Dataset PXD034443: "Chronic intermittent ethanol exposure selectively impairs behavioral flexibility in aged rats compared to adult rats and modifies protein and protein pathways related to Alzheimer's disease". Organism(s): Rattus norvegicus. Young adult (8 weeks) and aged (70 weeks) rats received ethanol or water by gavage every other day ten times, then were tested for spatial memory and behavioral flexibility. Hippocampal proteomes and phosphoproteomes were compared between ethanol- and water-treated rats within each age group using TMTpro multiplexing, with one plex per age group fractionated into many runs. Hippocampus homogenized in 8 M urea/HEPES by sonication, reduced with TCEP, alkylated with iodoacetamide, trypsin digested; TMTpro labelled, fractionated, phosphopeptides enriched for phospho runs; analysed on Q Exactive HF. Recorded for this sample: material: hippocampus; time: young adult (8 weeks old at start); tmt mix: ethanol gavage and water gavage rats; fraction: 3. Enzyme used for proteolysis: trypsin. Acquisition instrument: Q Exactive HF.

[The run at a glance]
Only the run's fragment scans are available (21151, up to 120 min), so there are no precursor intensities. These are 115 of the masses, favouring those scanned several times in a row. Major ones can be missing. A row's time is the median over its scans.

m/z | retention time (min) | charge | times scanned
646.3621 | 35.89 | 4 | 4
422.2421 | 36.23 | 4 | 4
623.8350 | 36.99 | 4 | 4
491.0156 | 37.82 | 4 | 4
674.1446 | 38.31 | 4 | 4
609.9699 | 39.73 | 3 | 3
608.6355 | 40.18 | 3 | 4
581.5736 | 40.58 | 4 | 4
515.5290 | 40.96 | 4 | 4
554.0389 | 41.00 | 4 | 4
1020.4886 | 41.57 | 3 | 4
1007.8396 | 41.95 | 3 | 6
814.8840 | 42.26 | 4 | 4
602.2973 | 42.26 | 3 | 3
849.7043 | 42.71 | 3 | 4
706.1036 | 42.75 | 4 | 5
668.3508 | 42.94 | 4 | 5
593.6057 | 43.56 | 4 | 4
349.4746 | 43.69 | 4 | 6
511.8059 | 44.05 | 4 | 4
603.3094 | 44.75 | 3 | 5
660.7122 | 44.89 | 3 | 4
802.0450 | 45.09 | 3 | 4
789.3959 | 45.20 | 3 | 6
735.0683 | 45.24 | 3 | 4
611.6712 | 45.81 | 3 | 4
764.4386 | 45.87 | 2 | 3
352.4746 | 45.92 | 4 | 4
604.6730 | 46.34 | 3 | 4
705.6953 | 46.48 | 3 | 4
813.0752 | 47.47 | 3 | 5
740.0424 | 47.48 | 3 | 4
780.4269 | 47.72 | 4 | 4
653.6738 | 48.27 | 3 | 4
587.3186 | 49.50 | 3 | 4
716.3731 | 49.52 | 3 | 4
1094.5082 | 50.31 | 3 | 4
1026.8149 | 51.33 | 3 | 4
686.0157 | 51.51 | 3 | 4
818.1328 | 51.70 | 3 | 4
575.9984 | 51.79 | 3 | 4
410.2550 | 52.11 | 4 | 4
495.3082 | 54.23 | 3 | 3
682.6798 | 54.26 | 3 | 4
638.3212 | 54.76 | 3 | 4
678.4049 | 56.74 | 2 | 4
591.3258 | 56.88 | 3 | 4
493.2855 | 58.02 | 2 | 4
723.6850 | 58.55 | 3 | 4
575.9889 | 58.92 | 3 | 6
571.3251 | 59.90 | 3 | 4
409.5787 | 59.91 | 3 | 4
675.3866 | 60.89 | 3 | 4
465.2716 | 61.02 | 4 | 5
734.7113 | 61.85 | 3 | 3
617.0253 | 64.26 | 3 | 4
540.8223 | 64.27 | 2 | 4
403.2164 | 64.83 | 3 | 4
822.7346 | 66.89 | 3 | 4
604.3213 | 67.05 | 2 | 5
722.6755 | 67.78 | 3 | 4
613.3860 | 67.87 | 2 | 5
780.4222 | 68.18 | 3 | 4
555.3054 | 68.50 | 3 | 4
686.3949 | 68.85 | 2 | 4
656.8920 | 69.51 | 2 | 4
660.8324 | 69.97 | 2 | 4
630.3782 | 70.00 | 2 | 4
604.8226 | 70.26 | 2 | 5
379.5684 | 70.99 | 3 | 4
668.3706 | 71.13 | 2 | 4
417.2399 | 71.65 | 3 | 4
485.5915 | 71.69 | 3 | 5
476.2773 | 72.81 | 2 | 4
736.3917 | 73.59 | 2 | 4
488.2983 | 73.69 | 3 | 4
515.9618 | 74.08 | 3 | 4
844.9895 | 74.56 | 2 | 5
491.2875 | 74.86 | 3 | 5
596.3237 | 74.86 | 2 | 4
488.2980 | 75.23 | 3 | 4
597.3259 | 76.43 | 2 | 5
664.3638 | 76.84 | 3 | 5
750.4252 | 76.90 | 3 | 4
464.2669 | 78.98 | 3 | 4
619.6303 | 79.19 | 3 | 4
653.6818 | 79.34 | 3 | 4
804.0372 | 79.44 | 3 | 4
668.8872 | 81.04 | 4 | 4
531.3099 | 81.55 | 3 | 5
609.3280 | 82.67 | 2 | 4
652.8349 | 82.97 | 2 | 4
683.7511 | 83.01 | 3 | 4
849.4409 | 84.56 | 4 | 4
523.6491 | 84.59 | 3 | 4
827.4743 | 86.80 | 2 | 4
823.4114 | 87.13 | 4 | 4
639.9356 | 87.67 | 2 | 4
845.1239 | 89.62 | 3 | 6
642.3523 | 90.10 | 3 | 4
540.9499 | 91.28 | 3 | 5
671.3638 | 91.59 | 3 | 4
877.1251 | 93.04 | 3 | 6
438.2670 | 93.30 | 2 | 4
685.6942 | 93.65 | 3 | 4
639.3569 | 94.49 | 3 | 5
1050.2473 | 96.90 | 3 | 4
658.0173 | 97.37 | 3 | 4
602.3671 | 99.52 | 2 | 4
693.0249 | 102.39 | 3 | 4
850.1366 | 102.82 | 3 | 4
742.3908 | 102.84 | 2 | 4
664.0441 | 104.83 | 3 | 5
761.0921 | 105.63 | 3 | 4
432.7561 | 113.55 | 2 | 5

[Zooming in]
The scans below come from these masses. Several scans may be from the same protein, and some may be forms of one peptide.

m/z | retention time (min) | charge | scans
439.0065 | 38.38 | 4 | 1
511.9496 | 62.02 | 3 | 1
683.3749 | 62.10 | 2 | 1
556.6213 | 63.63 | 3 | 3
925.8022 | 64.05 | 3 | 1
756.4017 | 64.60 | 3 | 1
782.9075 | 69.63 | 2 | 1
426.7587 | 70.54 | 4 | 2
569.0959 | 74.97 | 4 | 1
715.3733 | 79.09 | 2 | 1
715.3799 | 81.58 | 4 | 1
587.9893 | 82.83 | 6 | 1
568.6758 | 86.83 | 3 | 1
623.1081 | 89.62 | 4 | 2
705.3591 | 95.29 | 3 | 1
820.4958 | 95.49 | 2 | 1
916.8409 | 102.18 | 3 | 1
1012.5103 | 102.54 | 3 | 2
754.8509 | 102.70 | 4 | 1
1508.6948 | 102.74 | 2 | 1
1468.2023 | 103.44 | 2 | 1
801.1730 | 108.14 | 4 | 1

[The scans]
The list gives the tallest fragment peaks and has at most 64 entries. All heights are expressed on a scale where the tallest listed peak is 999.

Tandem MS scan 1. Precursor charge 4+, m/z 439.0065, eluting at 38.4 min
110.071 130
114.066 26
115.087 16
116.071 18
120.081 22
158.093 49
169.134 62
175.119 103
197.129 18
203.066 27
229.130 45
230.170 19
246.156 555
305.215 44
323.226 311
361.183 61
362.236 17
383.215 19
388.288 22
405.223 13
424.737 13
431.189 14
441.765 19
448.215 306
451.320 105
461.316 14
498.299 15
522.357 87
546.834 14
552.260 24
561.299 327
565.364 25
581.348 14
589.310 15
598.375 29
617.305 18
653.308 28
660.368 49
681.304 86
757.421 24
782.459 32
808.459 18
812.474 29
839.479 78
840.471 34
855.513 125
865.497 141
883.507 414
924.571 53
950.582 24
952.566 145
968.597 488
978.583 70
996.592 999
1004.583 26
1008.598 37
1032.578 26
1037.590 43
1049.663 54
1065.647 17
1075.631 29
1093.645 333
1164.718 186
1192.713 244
Candidates:
1) (tmtpro)-RHPSTLPVISDAR (confident)
Labelled peaks: y1 at 175.119, y2 at 246.156, y3 at 361.183, y4 at 448.215, y5 at 561.299, y6 at 660.368, y7 at 757.421, b1 at 461.316, b2 at 598.375, b4 at 782.459, b5 at 883.507, b6 at 996.592, b7 at 1093.645, b8 at 1192.713, y1-NH3 at 158.093, y2-NH3 at 229.130, y4-NH3 at 431.189, b2-NH3 at 581.348, b5-H2O at 865.497, b6-H2O at 978.583, b7-H2O at 1075.631, a5 at 855.513, a6 at 968.597, a7 at 1065.647, a8 at 1164.718, int. PV-CO at 169.134, int. PV at 197.129, int. SD at 203.066, immonium H at 110.071, tag ion at 305.215

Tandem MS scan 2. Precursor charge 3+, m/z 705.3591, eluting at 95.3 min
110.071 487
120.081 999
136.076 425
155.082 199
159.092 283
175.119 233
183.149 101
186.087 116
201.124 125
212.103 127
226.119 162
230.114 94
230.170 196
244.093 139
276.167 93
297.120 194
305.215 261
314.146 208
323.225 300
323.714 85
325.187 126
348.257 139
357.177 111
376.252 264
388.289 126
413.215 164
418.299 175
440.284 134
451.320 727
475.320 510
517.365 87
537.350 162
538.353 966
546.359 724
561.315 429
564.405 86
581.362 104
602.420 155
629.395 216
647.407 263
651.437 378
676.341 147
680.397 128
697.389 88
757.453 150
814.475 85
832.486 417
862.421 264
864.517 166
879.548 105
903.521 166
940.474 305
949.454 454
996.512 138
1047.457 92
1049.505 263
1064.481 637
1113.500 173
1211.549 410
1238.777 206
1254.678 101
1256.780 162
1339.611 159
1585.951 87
Candidates:
1) (tmtpro)-AVATQGAFN(deam)SWDWVTR (confident)
Labelled peaks: y1 at 175.119, y2 at 276.167, y4 at 561.315, y5 at 676.341, y6 at 862.421, y7 at 949.454, y8 at 1064.481, y9 at 1211.549, y11 at 1339.611, b1 at 376.252, b2 at 475.320, b3 at 546.359, b4 at 647.407, b6 at 832.486, b7 at 903.521, y8-NH3 at 1047.457, b4-H2O at 629.395, b5-H2O at 757.453, b6-H2O at 814.475, a1 at 348.257, int. QG at 186.087, int. VT at 201.124, int. TQ-H2O at 212.103, int. TQ at 230.114, immonium F at 120.081, immonium W at 159.092, tag ion at 305.215

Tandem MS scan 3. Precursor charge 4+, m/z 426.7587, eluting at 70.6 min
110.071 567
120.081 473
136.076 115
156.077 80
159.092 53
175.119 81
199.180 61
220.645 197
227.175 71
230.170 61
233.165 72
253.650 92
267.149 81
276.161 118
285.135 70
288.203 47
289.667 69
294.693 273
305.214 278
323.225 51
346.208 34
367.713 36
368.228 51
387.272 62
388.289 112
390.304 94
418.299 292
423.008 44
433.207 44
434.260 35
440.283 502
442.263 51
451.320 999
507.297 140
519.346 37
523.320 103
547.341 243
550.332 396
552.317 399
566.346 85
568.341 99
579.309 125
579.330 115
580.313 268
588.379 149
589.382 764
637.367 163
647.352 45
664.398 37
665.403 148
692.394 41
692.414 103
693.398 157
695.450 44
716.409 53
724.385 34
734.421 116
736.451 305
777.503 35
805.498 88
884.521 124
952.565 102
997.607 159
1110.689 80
Candidates:
1) (tmtpro)-QYLLFFHK(tmtpro) (probable)
Labelled peaks: y1 at 451.320, y2 at 588.379, y2++ at 294.693, y3++ at 368.228, b2-NH3 at 579.309, b3-NH3 at 692.394, b5-NH3 at 952.565, a2 at 568.341, immonium H at 110.071, immonium F at 120.081, immonium Y at 136.076, tag ion at 305.214

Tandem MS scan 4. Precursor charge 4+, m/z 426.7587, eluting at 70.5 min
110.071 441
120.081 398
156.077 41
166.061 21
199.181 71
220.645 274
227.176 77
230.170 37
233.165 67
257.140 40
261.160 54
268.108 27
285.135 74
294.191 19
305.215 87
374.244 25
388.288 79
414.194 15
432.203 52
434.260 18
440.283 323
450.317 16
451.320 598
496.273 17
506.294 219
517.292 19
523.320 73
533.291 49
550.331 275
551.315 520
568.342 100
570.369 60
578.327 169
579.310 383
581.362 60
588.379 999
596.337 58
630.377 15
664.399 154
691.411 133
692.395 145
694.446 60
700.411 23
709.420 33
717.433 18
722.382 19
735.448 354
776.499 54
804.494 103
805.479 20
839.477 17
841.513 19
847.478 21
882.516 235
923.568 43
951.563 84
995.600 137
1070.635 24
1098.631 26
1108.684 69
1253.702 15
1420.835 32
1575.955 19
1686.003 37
Candidates:
1) (tmtpro)-QYLLFFHK(tmtpro) (confident)
Labelled peaks: y1 at 451.320, y2 at 588.379, y3 at 735.448, y4 at 882.516, y5 at 995.600, y6 at 1108.684, b2 at 596.337, b3 at 709.420, b7 at 1253.702, y2-H2O at 570.369, y3-H2O at 717.433, b2-H2O at 578.327, b2-NH3 at 579.310, b3-H2O at 691.411, b3-NH3 at 692.395, b4-H2O at 804.494, b4-NH3 at 805.479, b5-H2O at 951.563, b6-H2O at 1098.631, a2 at 568.342, int. LL-CO at 199.181, int. LL at 227.176, int. LF-CO at 233.165, int. FH-CO at 257.140, int. LF at 261.160, int. FH at 285.135, int. LLF at 374.244, int. FFH at 432.203, immonium H at 110.071, immonium F at 120.081, tag ion at 305.215

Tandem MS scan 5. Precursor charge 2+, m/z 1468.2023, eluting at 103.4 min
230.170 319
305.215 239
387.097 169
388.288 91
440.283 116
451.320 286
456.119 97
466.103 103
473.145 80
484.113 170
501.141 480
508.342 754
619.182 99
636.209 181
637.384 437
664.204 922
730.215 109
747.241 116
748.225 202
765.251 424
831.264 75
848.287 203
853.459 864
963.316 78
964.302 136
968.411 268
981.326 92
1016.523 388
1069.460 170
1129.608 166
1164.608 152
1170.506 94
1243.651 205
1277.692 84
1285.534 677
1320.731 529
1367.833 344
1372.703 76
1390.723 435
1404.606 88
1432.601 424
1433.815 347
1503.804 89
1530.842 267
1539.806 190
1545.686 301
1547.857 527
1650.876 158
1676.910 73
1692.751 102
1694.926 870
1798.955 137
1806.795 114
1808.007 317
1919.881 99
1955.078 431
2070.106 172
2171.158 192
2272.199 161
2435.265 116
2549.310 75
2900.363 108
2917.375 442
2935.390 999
Candidates:
1) (tmtpro)-C(cam)N(-nh3)ENYTTDFIFNLYSEEGK(tmtpro) (unlikely)
2) (tmtpro)-C(cam)NEN(-nh3)YTTDFIFNLYSEEGK(tmtpro) (unlikely)
Same sequence; the site is what is uncertain.
Labelled peaks for the leading candidate: y1 at 451.320, y2 at 508.342, y3 at 637.384, y5 at 853.459, y6 at 1016.523, y7 at 1129.608, y8 at 1243.651, y9 at 1390.723, y10 at 1503.804, y11 at 1650.876, b5 at 968.411, b6 at 1069.460, b7 at 1170.506, b8 at 1285.534, b9 at 1432.601, b10 at 1545.686, b11 at 1692.751, b12 at 1806.795, b13 at 1919.881, y9-H2O at 1372.703, a9 at 1404.606, precursor at 2935.390, tag ion at 305.215

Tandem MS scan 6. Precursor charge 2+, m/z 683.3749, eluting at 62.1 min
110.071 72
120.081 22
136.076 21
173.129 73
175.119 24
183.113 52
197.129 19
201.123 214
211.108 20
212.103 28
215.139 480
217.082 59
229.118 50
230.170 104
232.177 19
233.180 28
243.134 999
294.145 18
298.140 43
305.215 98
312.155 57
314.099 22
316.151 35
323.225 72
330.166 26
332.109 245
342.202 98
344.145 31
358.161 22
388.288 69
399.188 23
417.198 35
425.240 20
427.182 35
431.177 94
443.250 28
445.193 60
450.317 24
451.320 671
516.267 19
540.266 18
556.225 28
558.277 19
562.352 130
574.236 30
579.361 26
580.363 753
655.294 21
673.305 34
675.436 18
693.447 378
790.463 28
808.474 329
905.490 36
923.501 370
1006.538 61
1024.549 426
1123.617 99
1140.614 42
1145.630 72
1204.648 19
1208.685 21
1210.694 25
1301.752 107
Candidates:
1) LEVTDDLEK(tmtpro) (confident)
Labelled peaks: y1 at 451.320, y2 at 580.363, y3 at 693.447, y4 at 808.474, y5 at 923.501, y6 at 1024.549, y7 at 1123.617, b2 at 243.134, b3 at 342.202, b4 at 443.250, b5 at 558.277, b6 at 673.305, y2-H2O at 562.352, y3-H2O at 675.436, y4-H2O at 790.463, y5-H2O at 905.490, y6-H2O at 1006.538, b4-H2O at 425.240, b5-H2O at 540.266, b6-H2O at 655.294, a2 at 215.139, int. VT-CO at 173.129, int. VT-H2O at 183.113, int. VT at 201.123, int. EV-H2O at 211.108, int. TD at 217.082, int. EV at 229.118, int. VTD-H2O at 298.140, int. EVT-H2O at 312.155, int. TDD-H2O at 314.099, int. VTD at 316.151, int. EVT at 330.166, int. TDD at 332.109, int. DDL at 344.145, int. DLE at 358.161, int. VTDD at 431.177, int. EVTD at 445.193, tag ion at 305.215

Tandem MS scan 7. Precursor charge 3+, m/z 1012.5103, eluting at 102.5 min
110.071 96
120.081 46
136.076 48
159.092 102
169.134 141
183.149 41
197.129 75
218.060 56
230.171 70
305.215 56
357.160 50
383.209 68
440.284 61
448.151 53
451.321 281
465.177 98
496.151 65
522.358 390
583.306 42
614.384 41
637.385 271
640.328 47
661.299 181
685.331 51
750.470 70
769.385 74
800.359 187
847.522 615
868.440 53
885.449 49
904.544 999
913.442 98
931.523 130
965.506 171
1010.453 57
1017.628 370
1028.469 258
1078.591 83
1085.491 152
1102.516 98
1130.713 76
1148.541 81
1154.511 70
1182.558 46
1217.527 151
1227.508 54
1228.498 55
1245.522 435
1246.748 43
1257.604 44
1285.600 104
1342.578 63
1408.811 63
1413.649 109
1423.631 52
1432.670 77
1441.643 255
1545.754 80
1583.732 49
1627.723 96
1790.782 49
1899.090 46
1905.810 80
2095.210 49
Candidates:
1) (tmtpro)-C(cam)GYDLDGC(cam)PVWYDIIGPLDAK(tmtpro) (confident)
Labelled peaks: y1 at 451.321, y2 at 522.358, y3 at 637.385, y4 at 750.470, y5 at 847.522, y6 at 904.544, y7 at 1017.628, y8 at 1130.713, y10 at 1408.811, b3 at 685.331, b4 at 800.359, b5 at 913.442, b6 at 1028.469, b7 at 1085.491, b8 at 1245.522, b9 at 1342.578, b10 at 1441.643, b11 at 1627.723, b12 at 1790.782, b13 at 1905.810, b6-H2O at 1010.453, b8-H2O at 1227.508, b10-H2O at 1423.631, a5 at 885.449, a8 at 1217.527, a10 at 1413.649, int. PV-CO at 169.134, int. PV at 197.129, int. GC(cam) at 218.060, int. C(cam)PV at 357.160, int. PVW at 383.209, int. WYD at 465.177, int. PVWYD at 661.299, immonium Y at 136.076, immonium W at 159.092, tag ion at 305.215

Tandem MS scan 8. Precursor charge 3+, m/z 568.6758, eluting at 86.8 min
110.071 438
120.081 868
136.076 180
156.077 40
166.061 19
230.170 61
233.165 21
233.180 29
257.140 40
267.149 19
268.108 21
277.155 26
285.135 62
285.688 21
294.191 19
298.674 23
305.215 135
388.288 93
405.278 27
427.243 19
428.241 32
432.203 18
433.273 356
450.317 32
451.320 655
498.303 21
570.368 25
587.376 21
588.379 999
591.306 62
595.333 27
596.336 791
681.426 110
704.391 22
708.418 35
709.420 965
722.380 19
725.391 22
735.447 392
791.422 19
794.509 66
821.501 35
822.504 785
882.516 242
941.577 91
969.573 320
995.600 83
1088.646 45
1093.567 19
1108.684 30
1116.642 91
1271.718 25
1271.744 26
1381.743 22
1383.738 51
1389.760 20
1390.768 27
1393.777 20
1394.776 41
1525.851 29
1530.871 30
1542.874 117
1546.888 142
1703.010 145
The same neutral mass as scan 4, in a different charge state, but 16 min later. Recurring here: that scan's b2, b3, y1, y2, y3, y4, y5 and y6.
Candidates:
1) (tmtpro)-QYLLFFHK(tmtpro) (confident)
Labelled peaks: y1 at 451.320, y2 at 588.379, y3 at 735.447, y4 at 882.516, y5 at 995.600, y5++ at 498.303, y6 at 1108.684, y7 at 1271.744, b1 at 433.273, b2 at 596.336, b3 at 709.420, b4 at 822.504, b5 at 969.573, b6 at 1116.642, y2-H2O at 570.368, a1 at 405.278, a3 at 681.426, a4 at 794.509, a5 at 941.577, a6 at 1088.646, int. FH-CO at 257.140, int. YL at 277.155, int. FH at 285.135, int. FFH at 432.203, immonium H at 110.071, immonium F at 120.081, immonium Y at 136.076, tag ion at 305.215

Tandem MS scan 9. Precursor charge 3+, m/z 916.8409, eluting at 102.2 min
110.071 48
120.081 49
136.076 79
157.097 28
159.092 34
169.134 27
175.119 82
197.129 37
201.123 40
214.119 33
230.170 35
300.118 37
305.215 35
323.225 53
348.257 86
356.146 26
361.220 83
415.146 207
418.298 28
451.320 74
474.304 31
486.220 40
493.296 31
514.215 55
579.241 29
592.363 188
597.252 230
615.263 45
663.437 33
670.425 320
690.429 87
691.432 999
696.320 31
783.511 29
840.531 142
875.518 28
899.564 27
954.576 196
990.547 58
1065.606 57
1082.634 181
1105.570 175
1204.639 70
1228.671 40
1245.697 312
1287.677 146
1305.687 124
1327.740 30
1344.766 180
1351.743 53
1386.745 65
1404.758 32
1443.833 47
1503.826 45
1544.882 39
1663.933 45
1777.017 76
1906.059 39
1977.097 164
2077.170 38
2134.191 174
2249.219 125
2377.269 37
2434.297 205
Candidates:
1) (tmtpro)-STVVPSDDVTVVYQNGLPVISVR (confident)
Labelled peaks: y1 at 175.119, y3 at 361.220, y4 at 474.304, y6 at 670.425, y7 at 783.511, y8 at 840.531, y9 at 954.576, y10 at 1082.634, y11 at 1245.697, y12 at 1344.766, y13 at 1443.833, y14 at 1544.882, b2 at 493.296, b3 at 592.363, b4 at 691.432, b6 at 875.518, b7 at 990.547, b8 at 1105.570, b9 at 1204.639, b10 at 1305.687, b11 at 1404.758, b12 at 1503.826, y10-NH3 at 1065.606, y11-NH3 at 1228.671, y12-NH3 at 1327.740, b10-H2O at 1287.677, b11-H2O at 1386.745, a4 at 663.437, int. VP-CO at 169.134, int. VP at 197.129, int. TV at 201.123, int. PSD at 300.118, int. PSDD at 415.146, int. PSDDV at 514.215, int. PSDDVT at 615.263, immonium Y at 136.076, tag ion at 305.215

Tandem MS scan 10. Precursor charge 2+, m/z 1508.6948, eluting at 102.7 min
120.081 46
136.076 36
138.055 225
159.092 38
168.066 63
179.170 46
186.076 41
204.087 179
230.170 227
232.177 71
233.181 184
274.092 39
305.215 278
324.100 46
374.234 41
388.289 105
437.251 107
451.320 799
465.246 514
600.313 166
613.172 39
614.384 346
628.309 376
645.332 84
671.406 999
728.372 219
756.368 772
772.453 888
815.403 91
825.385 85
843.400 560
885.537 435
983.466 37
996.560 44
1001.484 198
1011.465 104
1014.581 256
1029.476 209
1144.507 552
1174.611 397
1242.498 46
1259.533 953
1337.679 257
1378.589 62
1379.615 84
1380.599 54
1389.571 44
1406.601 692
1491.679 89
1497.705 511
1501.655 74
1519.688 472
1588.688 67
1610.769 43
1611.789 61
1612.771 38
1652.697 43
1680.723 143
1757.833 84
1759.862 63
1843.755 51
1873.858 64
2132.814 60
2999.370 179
Candidates:
1) (tmtpro)-C(cam)YQSWDDFIC(cam)YC(cam)ELTGYK(tmtpro) (confident)
Labelled peaks: y1 at 451.320, y2 at 614.384, y3 at 671.406, y4 at 772.453, y5 at 885.537, y6 at 1014.581, y7 at 1174.611, y8 at 1337.679, y9 at 1497.705, b1 at 465.246, b2 at 628.309, b3 at 756.368, b4 at 843.400, b5 at 1029.476, b6 at 1144.507, b7 at 1259.533, b8 at 1406.601, b9 at 1519.688, y6-H2O at 996.560, b4-H2O at 825.385, b5-H2O at 1011.465, b7-NH3 at 1242.498, b8-NH3 at 1389.571, a1 at 437.251, a2 at 600.313, a3 at 728.372, a4 at 815.403, a5 at 1001.484, int. C(cam)Y at 324.100, int. C(cam)YC(cam)E at 613.172, immonium F at 120.081, immonium Y at 136.076, immonium W at 159.092, tag ion at 305.215

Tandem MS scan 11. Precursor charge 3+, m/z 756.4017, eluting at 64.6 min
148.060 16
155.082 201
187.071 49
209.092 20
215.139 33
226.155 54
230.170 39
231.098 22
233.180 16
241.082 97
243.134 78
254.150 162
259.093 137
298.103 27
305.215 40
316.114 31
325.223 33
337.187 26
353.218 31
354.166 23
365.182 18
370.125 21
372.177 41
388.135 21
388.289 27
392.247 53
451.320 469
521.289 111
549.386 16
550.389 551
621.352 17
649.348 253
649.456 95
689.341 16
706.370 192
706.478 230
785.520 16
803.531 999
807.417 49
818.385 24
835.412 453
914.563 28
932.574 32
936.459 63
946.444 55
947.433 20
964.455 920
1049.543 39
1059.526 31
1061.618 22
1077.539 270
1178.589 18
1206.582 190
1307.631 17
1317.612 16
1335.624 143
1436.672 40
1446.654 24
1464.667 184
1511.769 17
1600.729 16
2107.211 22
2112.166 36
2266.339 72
Candidates:
1) (tmtpro)-SEQGEELEEEPGVVK(tmtpro) (confident)
Labelled peaks: y1 at 451.320, y2 at 550.389, y3 at 649.456, y4 at 706.478, y5 at 803.531, y6 at 932.574, y7 at 1061.618, b1 at 392.247, b2 at 521.289, b3 at 649.348, b4 at 706.370, b5 at 835.412, b6 at 964.455, b7 at 1077.539, b8 at 1206.582, b9 at 1335.624, b10 at 1464.667, y6-H2O at 914.563, b4-NH3 at 689.341, b5-NH3 at 818.385, b6-H2O at 946.444, b6-NH3 at 947.433, b7-H2O at 1059.526, b9-H2O at 1317.612, b10-H2O at 1446.654, b12-H2O at 1600.729, a3 at 621.352, a5 at 807.417, a6 at 936.459, a7 at 1049.543, a8 at 1178.589, a9 at 1307.631, a10 at 1436.672, int. PG at 155.082, int. GE at 187.071, int. EL-CO at 215.139, int. EE-CO at 231.098, int. EE-H2O at 241.082, int. EL at 243.134, int. PGV at 254.150, int. EE at 259.093, int. GEE-H2O at 298.103, int. GEE at 316.114, int. PGVV at 353.218, int. EEL-H2O at 354.166, int. EEE-H2O at 370.125, int. EEL at 372.177, int. EEE at 388.135, tag ion at 305.215

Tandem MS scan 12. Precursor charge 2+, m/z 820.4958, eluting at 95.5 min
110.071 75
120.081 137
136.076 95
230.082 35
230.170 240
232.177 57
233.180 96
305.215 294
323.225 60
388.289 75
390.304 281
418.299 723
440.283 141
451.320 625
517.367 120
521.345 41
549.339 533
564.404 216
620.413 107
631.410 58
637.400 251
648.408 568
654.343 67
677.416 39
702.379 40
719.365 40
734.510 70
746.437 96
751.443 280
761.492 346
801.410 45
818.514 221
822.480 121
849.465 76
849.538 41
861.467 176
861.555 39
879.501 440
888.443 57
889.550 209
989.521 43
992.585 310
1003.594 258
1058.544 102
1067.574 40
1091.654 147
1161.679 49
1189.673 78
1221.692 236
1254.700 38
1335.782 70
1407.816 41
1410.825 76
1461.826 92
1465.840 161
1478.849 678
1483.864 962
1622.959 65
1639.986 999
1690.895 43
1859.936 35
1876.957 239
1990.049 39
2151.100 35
Candidates:
1) (tmtpro)-IMVLGANWK(tmtpro) (confident)
Labelled peaks: y1 at 451.320, y2 at 637.400, y3 at 751.443, y4 at 822.480, y5 at 879.501, y6 at 992.585, y7 at 1091.654, b1 at 418.299, b2 at 549.339, b3 at 648.408, b4 at 761.492, b5 at 818.514, b6 at 889.550, b7 at 1003.594, b8 at 1189.673, a1 at 390.304, a2 at 521.345, a3 at 620.413, a6 at 861.555, a8 at 1161.679, precursor at 1639.986, tag ion at 305.215

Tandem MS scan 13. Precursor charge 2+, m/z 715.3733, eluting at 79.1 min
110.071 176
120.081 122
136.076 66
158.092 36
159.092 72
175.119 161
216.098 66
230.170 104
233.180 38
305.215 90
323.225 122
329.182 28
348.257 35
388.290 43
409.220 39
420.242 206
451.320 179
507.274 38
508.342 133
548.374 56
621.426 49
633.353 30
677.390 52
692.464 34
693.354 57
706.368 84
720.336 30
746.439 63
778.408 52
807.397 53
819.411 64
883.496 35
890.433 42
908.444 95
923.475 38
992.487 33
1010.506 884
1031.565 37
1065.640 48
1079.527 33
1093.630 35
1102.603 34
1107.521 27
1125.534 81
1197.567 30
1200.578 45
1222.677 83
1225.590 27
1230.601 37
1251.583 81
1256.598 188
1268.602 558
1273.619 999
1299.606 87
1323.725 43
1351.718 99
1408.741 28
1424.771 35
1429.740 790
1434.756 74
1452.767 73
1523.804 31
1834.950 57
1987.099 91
Candidates:
1) (tmtpro)-N(deam)SWNTISFR (confident)
Labelled peaks: y1 at 175.119, y3 at 409.220, y7 at 923.475, y8 at 1010.506, b1 at 420.242, b2 at 507.274, b3 at 693.354, b4 at 807.397, b5 at 908.444, y1-NH3 at 158.092, y8-H2O at 992.487, b5-H2O at 890.433, precursor-H2O++ at 706.368, precursor at 1429.740, int. NTI at 329.182, immonium F at 120.081, immonium W at 159.092, tag ion at 305.215

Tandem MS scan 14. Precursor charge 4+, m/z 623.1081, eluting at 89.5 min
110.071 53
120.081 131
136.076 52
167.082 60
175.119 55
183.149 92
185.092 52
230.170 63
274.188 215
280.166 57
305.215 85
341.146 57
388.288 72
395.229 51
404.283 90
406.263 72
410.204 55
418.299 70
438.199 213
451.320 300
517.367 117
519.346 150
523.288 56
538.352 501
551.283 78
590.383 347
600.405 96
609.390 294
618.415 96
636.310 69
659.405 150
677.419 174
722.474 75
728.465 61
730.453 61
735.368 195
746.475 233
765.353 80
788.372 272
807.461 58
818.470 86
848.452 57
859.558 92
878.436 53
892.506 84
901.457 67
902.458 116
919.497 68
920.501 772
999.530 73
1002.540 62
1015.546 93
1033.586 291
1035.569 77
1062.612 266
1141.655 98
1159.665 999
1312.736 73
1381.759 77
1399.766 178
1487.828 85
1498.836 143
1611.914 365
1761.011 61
Candidates:
1) (tmtpro)-TLASENIPSLPPGGELASK(tmtpro) (confident)
Labelled peaks: y1 at 451.320, y2 at 538.352, y3 at 609.390, y4 at 722.474, y8 at 1062.612, y9 at 1159.665, b1 at 406.263, b2 at 519.346, b3 at 590.383, b4 at 677.419, b6 at 920.501, b7 at 1033.586, y9-H2O at 1141.655, b4-H2O at 659.405, b10-H2O at 1312.736, a6 at 892.506, int. PS-H2O at 167.082, int. PS at 185.092, int. PGGE at 341.146, int. PSLP at 395.229, int. PPGGE at 438.199, int. PPGGEL at 551.283, tag ion at 305.215

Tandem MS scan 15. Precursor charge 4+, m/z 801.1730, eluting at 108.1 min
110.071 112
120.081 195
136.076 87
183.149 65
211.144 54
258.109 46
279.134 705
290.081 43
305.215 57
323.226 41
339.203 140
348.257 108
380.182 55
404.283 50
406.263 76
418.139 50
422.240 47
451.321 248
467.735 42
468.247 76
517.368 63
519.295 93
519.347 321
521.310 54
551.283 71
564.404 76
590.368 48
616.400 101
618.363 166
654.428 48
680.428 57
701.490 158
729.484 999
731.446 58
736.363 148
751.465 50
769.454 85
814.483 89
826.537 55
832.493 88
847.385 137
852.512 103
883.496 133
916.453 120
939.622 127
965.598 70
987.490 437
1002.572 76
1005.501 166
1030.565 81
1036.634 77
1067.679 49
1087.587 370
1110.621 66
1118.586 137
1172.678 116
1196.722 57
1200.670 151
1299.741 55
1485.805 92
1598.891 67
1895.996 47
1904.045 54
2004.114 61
Candidates:
1) (tmtpro)-TLPIPLQETYDVC(cam)EQPPPLNVLTPY (probable)
Labelled peaks: y2 at 279.134, y3 at 380.182, y10 at 1110.621, b1 at 406.263, b2 at 519.347, b3 at 616.400, b4 at 729.484, b5 at 826.537, b6 at 939.622, b7 at 1067.679, b8 at 1196.722, a4 at 701.490, int. PLQ at 339.203, int. C(cam)EQ at 418.139, int. PPLN at 422.240, int. PLQE at 468.247, int. PPPLN at 519.295, int. PPLNV at 521.310, int. PPPLNV at 618.363, immonium Y at 136.076, tag ion at 305.215

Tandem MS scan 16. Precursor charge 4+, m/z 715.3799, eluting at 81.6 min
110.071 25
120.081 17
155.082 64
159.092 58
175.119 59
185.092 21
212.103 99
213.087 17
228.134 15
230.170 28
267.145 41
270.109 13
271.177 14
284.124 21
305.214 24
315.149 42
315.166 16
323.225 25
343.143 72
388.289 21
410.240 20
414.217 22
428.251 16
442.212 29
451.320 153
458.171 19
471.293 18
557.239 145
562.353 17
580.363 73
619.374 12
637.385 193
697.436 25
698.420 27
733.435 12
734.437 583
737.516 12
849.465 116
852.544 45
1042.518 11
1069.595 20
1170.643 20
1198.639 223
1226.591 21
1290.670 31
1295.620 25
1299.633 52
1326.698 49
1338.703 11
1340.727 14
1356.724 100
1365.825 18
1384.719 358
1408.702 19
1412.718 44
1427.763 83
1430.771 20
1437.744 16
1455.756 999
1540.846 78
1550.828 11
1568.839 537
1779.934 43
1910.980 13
Candidates:
1) (tmtpro)-K(tmtpro)DC(cam)GEWAIPGGMVDPGEK(tmtpro) (confident)
Labelled peaks: y1 at 451.320, y2 at 580.363, y3 at 637.385, y4 at 734.437, y5 at 849.465, y10 at 1290.670, b1 at 737.516, b2 at 852.544, b4 at 1069.595, b5 at 1198.639, b6 at 1384.719, b7 at 1455.756, b8 at 1568.839, b11 at 1779.934, b12 at 1910.980, y2-H2O at 562.353, y3-H2O at 619.374, b7-H2O at 1437.744, b8-H2O at 1550.828, a5 at 1170.643, a6 at 1356.724, a7 at 1427.763, a8 at 1540.846, int. PG at 155.082, int. DP-CO at 185.092, int. PGG at 212.103, int. DP at 213.087, int. DPG at 270.109, int. PGE at 284.124, int. PGGM at 343.143, int. PGGMV at 442.212, int. PGGMVD at 557.239, immonium W at 159.092, tag ion at 305.214

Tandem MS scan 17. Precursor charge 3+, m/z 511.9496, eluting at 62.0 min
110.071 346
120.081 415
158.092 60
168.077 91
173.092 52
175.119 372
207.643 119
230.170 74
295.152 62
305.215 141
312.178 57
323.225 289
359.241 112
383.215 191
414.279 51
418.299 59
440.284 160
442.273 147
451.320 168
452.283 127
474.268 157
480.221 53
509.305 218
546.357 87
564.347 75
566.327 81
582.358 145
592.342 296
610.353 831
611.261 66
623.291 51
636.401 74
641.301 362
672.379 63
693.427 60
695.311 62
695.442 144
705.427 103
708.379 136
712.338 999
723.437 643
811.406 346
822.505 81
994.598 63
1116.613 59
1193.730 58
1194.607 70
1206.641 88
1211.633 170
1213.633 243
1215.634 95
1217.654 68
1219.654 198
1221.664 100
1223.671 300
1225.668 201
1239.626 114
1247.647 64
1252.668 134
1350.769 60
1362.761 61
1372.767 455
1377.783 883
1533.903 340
Candidates:
1) (tmtpro)-FGTLVAEEAHR (confident)
Labelled peaks: y1 at 175.119, y2 at 312.178, y3 at 383.215, y5 at 641.301, y6 at 712.338, y7 at 811.406, b1 at 452.283, b2 at 509.305, b3 at 610.353, b4 at 723.437, b5 at 822.505, y1-NH3 at 158.092, y2-NH3 at 295.152, y5-H2O at 623.291, y6-NH3 at 695.311, b3-H2O at 592.342, b4-H2O at 705.427, a3 at 582.358, a4 at 695.442, immonium H at 110.071, immonium F at 120.081, tag ion at 305.215

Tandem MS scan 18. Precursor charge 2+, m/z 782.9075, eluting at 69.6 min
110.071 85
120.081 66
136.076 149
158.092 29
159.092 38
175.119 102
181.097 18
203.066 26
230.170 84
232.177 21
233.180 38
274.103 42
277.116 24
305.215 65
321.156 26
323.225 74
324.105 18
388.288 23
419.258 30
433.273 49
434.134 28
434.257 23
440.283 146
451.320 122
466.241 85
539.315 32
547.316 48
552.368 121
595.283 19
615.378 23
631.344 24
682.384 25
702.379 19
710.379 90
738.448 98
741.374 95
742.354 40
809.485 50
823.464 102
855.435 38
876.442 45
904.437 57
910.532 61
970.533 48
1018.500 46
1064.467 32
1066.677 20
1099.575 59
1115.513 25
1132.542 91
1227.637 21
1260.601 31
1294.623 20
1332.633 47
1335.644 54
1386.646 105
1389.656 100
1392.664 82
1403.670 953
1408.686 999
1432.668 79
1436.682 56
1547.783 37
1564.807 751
Candidates:
1) (tmtpro)-QNYLFEQYR (confident)
Labelled peaks: y1 at 175.119, y3 at 466.241, y4 at 595.283, y5 at 742.354, y6 at 855.435, y7 at 1018.500, y8 at 1132.542, b1 at 433.273, b2 at 547.316, b3 at 710.379, b4 at 823.464, b5 at 970.533, b6 at 1099.575, b7 at 1227.637, y1-NH3 at 158.092, y2-NH3 at 321.156, y8-NH3 at 1115.513, a3 at 682.384, precursor at 1564.807, immonium F at 120.081, immonium Y at 136.076, tag ion at 305.215

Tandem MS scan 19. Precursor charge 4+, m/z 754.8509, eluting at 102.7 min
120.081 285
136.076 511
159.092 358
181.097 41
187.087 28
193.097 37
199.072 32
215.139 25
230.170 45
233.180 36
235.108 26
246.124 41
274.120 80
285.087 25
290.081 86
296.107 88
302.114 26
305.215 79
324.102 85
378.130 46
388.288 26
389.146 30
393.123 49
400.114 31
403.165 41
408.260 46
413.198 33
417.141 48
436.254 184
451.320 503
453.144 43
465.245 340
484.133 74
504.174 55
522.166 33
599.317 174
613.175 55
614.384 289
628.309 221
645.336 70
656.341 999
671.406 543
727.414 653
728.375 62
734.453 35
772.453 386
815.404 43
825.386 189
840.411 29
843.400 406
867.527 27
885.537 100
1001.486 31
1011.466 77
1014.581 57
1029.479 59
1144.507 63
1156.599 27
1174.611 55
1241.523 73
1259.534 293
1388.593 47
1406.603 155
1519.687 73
Same neutral mass as scan 10, in a different charge state and at about the same time. Shared peaks include scan 10's b9, y1, y2, y3, y4, y5, y6 and y7.
Candidates:
1) (tmtpro)-C(cam)YQSWDDFIC(cam)YC(cam)ELTGYK(tmtpro) (confident)
Labelled peaks: y1 at 451.320, y2 at 614.384, y3 at 671.406, y4 at 772.453, y5 at 885.537, y6 at 1014.581, y7 at 1174.611, b1 at 465.245, b2 at 628.309, b4 at 843.400, b5 at 1029.479, b6 at 1144.507, b7 at 1259.534, b8 at 1406.603, b9 at 1519.687, y5-H2O at 867.527, y7-H2O at 1156.599, b4-H2O at 825.386, b5-H2O at 1011.466, b7-H2O at 1241.523, b8-H2O at 1388.593, a3 at 728.375, a4 at 815.404, a5 at 1001.486, int. LT at 215.139, int. SW-CO at 246.124, int. SW at 274.120, int. C(cam)E at 290.081, int. C(cam)Y-CO at 296.107, int. WD at 302.114, int. C(cam)Y at 324.102, int. DDF at 378.130, int. SWD at 389.146, int. C(cam)EL at 403.165, int. WDD at 417.141, int. YC(cam)E at 453.144, int. C(cam)YC(cam) at 484.133, int. SWDD at 504.174, int. C(cam)YC(cam)E at 613.175, immonium F at 120.081, immonium Y at 136.076, immonium W at 159.092, tag ion at 305.215

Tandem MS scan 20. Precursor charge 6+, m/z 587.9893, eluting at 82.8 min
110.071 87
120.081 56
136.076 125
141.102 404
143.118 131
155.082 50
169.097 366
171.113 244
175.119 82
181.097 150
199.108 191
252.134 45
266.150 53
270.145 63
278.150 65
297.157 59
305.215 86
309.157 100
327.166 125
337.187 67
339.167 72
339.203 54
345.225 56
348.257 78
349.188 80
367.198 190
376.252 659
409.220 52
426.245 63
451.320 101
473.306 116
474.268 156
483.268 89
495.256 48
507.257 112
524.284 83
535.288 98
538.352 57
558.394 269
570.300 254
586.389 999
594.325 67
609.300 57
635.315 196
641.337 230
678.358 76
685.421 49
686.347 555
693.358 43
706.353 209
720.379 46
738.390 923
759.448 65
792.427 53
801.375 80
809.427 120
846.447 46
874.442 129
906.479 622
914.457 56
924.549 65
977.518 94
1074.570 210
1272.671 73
Candidates:
1) (tmtpro)-APLPPSGPAQAPAPTPAPTQVPTPAPAPASGPGPR (probable)
Labelled peaks: y1 at 175.119, y4 at 426.245, y5 at 483.268, y6 at 570.300, y7 at 641.337, y8 at 738.390, y9 at 809.427, y10 at 906.479, y11 at 977.518, y12 at 1074.570, y14 at 1272.671, b1 at 376.252, b2 at 473.306, b3 at 586.389, b7 at 924.549, y4-NH3 at 409.220, y8-H2O at 720.379, a1 at 348.257, a3 at 558.394, int. PA-CO at 141.102, int. GP at 155.082, int. PA at 169.097, int. PT-CO at 171.113, int. PT-H2O at 181.097, int. PT at 199.108, int. PGP at 252.134, int. PAP at 266.150, int. APT at 270.145, int. PAQ at 297.157, int. GPGP at 309.157, int. PTQ at 327.166, int. APAP at 337.187, int. PPSG at 339.167, int. PAPT at 367.198, int. PAPTQ at 495.256, int. PPSGPA at 507.257, int. PAPTPA at 535.288, int. PAPTQV at 594.325, tag ion at 305.215

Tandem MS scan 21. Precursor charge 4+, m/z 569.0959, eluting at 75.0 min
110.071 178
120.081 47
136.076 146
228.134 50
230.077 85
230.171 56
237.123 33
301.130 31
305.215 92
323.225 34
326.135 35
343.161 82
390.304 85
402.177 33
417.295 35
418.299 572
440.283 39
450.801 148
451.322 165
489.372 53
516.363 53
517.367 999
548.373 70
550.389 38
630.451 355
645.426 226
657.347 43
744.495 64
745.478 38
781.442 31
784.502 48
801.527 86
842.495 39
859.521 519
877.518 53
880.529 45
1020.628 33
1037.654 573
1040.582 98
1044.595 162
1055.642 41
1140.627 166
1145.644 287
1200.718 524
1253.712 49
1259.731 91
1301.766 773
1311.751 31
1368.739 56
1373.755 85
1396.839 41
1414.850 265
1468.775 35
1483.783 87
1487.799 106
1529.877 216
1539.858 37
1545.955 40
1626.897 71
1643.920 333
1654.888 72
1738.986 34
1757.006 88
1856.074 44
Candidates:
1) (tmtpro)-LVINDLTYHVRPPK(tmtpro) (confident)
Labelled peaks: y1 at 451.322, y2 at 548.373, y3 at 645.426, y4 at 801.527, y5++ at 450.801, y6 at 1037.654, y7 at 1200.718, y8 at 1301.766, y9 at 1414.850, y10 at 1529.877, y11 at 1643.920, y12 at 1757.006, y13 at 1856.074, b1 at 418.299, b2 at 517.367, b3 at 630.451, b4 at 744.495, b5 at 859.521, y4-NH3 at 784.502, y6-NH3 at 1020.628, y9-H2O at 1396.839, y11-NH3 at 1626.897, y12-H2O at 1738.986, b5-NH3 at 842.495, b7-H2O at 1055.642, a1 at 390.304, a2 at 489.372, int. IN at 228.134, int. ND at 230.077, int. YH at 301.130, int. IND at 343.161, int. TYH at 402.177, immonium H at 110.071, immonium Y at 136.076, tag ion at 305.215

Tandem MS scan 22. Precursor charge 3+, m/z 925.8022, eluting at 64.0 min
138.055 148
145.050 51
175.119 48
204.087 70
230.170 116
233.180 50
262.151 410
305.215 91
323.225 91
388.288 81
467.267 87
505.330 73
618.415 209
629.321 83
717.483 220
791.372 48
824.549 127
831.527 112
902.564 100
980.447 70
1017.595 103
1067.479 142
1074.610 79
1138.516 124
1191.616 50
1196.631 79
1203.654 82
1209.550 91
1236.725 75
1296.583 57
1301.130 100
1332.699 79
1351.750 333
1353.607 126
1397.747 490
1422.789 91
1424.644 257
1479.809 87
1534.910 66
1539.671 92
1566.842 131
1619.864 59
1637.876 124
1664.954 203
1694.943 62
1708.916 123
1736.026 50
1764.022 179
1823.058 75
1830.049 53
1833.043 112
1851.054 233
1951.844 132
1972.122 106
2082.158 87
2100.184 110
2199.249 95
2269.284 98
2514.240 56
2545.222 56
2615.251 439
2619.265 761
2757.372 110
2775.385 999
Candidates:
1) (tmtpro)-SK(tmtpro)PWEDAGSAASSC(cam)TAALDSR (confident)
Labelled peaks: y1 at 175.119, y2 at 262.151, y9 at 980.447, y10 at 1067.479, y11 at 1138.516, y12 at 1209.550, y13 at 1296.583, y14 at 1353.607, y15 at 1424.644, y16 at 1539.671, y19 at 1951.844, b2 at 824.549, b5 at 1236.725, b6 at 1351.750, b7 at 1422.789, b8 at 1479.809, b9 at 1566.842, b10 at 1637.876, b11 at 1708.916, b19 at 2514.240, b20++ at 1301.130, b10-H2O at 1619.864, precursor at 2775.385, tag ion at 305.215

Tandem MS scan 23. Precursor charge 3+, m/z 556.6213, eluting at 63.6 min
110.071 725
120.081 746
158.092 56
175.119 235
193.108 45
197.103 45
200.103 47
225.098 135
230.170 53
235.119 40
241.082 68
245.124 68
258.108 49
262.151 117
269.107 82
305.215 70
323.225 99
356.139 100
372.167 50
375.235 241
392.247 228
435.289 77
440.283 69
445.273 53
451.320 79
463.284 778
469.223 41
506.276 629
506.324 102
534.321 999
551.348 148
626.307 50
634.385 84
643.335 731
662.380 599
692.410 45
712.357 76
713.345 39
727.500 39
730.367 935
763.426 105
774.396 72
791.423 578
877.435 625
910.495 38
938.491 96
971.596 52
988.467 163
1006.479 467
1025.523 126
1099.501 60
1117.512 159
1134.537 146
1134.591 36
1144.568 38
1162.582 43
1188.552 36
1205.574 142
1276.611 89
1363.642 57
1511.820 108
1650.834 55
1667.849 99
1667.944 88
Candidates:
1) (tmtpro)-SAAQEFSHMLSR (confident)
Labelled peaks: y1 at 175.119, y2 at 262.151, y3 at 375.235, y4 at 506.276, y5 at 643.335, y6 at 730.367, y7 at 877.435, y8 at 1006.479, y9 at 1134.537, y10 at 1205.574, y11 at 1276.611, b1 at 392.247, b2 at 463.284, b3 at 534.321, b4 at 662.380, b5 at 791.423, b6 at 938.491, b7 at 1025.523, b8 at 1162.582, y1-NH3 at 158.092, y2-NH3 at 245.124, y5-NH3 at 626.307, y6-H2O at 712.357, y6-NH3 at 713.345, y8-H2O at 988.467, y9-NH3 at 1117.512, y10-NH3 at 1188.552, b2-H2O at 445.273, b5-NH3 at 774.396, b8-H2O at 1144.568, a2 at 435.289, a3 at 506.324, a4 at 634.385, a5 at 763.426, a6 at 910.495, a8 at 1134.591, precursor at 1667.849, int. SH-CO at 197.103, int. AQ at 200.103, int. SH at 225.098, int. QE at 258.108, int. HM at 269.107, int. SHM at 356.139, int. FSH at 372.167, int. SHML at 469.223, immonium H at 110.071, immonium F at 120.081, tag ion at 305.215

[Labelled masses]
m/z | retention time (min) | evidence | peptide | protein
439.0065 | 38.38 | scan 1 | (tmtpro)-RHPSTLPVISDAR | Wasf1
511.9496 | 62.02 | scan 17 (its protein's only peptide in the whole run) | (tmtpro)-FGTLVAEEAHR | Abcd2 (rests on one peptide)
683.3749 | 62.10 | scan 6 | LEVTDDLEK(tmtpro) | Ppm1a
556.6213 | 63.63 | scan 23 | (tmtpro)-SAAQEFSHMLSR | Cntnap1
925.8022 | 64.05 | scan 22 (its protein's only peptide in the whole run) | (tmtpro)-SK(tmtpro)PWEDAGSAASSC(cam)TAALDSR | C9h6orf226 (rests on one peptide)
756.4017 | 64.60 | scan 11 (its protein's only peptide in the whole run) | (tmtpro)-SEQGEELEEEPGVVK(tmtpro) | Mtres1 (rests on one peptide)
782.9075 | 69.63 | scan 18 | (tmtpro)-QNYLFEQYR | Cars1
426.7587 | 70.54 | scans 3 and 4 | (tmtpro)-QYLLFFHK(tmtpro) | Mcu
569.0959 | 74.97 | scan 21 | (tmtpro)-LVINDLTYHVRPPK(tmtpro) | Mcu
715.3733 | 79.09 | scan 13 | (tmtpro)-N(deam)SWNTISFR | Cntnap1
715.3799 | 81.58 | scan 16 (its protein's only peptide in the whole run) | (tmtpro)-K(tmtpro)DC(cam)GEWAIPGGMVDPGEK(tmtpro) | Nudt9 (rests on one peptide)
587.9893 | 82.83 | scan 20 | (tmtpro)-APLPPSGPAQAPAPTPAPTQVPTPAPAPASGPGPR | Cntnap1
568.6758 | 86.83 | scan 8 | (tmtpro)-QYLLFFHK(tmtpro) | Mcu
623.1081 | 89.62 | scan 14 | (tmtpro)-TLASENIPSLPPGGELASK(tmtpro) | Ppm1a
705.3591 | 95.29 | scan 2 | (tmtpro)-AVATQGAFN(deam)SWDWVTR | Cntnap1
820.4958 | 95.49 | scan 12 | (tmtpro)-IMVLGANWK(tmtpro) | Sec14l2
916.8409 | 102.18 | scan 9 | (tmtpro)-STVVPSDDVTVVYQNGLPVISVR | Mcu
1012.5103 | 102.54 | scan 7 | (tmtpro)-C(cam)GYDLDGC(cam)PVWYDIIGPLDAK(tmtpro) | Sec14l2
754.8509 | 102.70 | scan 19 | (tmtpro)-C(cam)YQSWDDFIC(cam)YC(cam)ELTGYK(tmtpro) | Cntnap1
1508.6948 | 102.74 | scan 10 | (tmtpro)-C(cam)YQSWDDFIC(cam)YC(cam)ELTGYK(tmtpro) | Cntnap1
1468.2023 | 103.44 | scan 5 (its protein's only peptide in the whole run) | (tmtpro)-C(cam)N(-nh3)ENYTTDFIFNLYSEEGK(tmtpro) (only a guess) | Pfkm, if the peptide is right (rests on one peptide)
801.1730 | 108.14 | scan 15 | (tmtpro)-TLPIPLQETYDVC(cam)EQPPPLNVLTPY | Wasf1

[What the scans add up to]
- Scans 1 and 15: 2 peptides of Actin-binding protein WASF1 (Wasf1, Q5BJU7). These scans cover residues 116-140 and 486-498 of its 559 residues.
- Scans 2, 10, 13, 19, 20 and 23: 5 peptides of Contactin-associated protein 1 (Cntnap1, P97846). These scans cover residues 85-100, 556-573, 784-792, 1020-1031 and 1333-1367 of its 1381 residues.
- Scans 3, 4, 8, 9 and 21: 3 peptides of Calcium uniporter protein (Mcu, A6K3V1). These scans cover residues 66-88, 150-163 and 297-304 of its 350 residues.
- Scans 6 and 14: 2 peptides of Protein phosphatase 1A (Ppm1a, P20650). These scans cover residues 258-266 and 336-354 of its 382 residues.
- Scans 7 and 12: 2 peptides of SEC14-like protein 2 (Sec14l2, Q99MS0). These scans cover residues 89-109 and 217-225 of its 403 residues.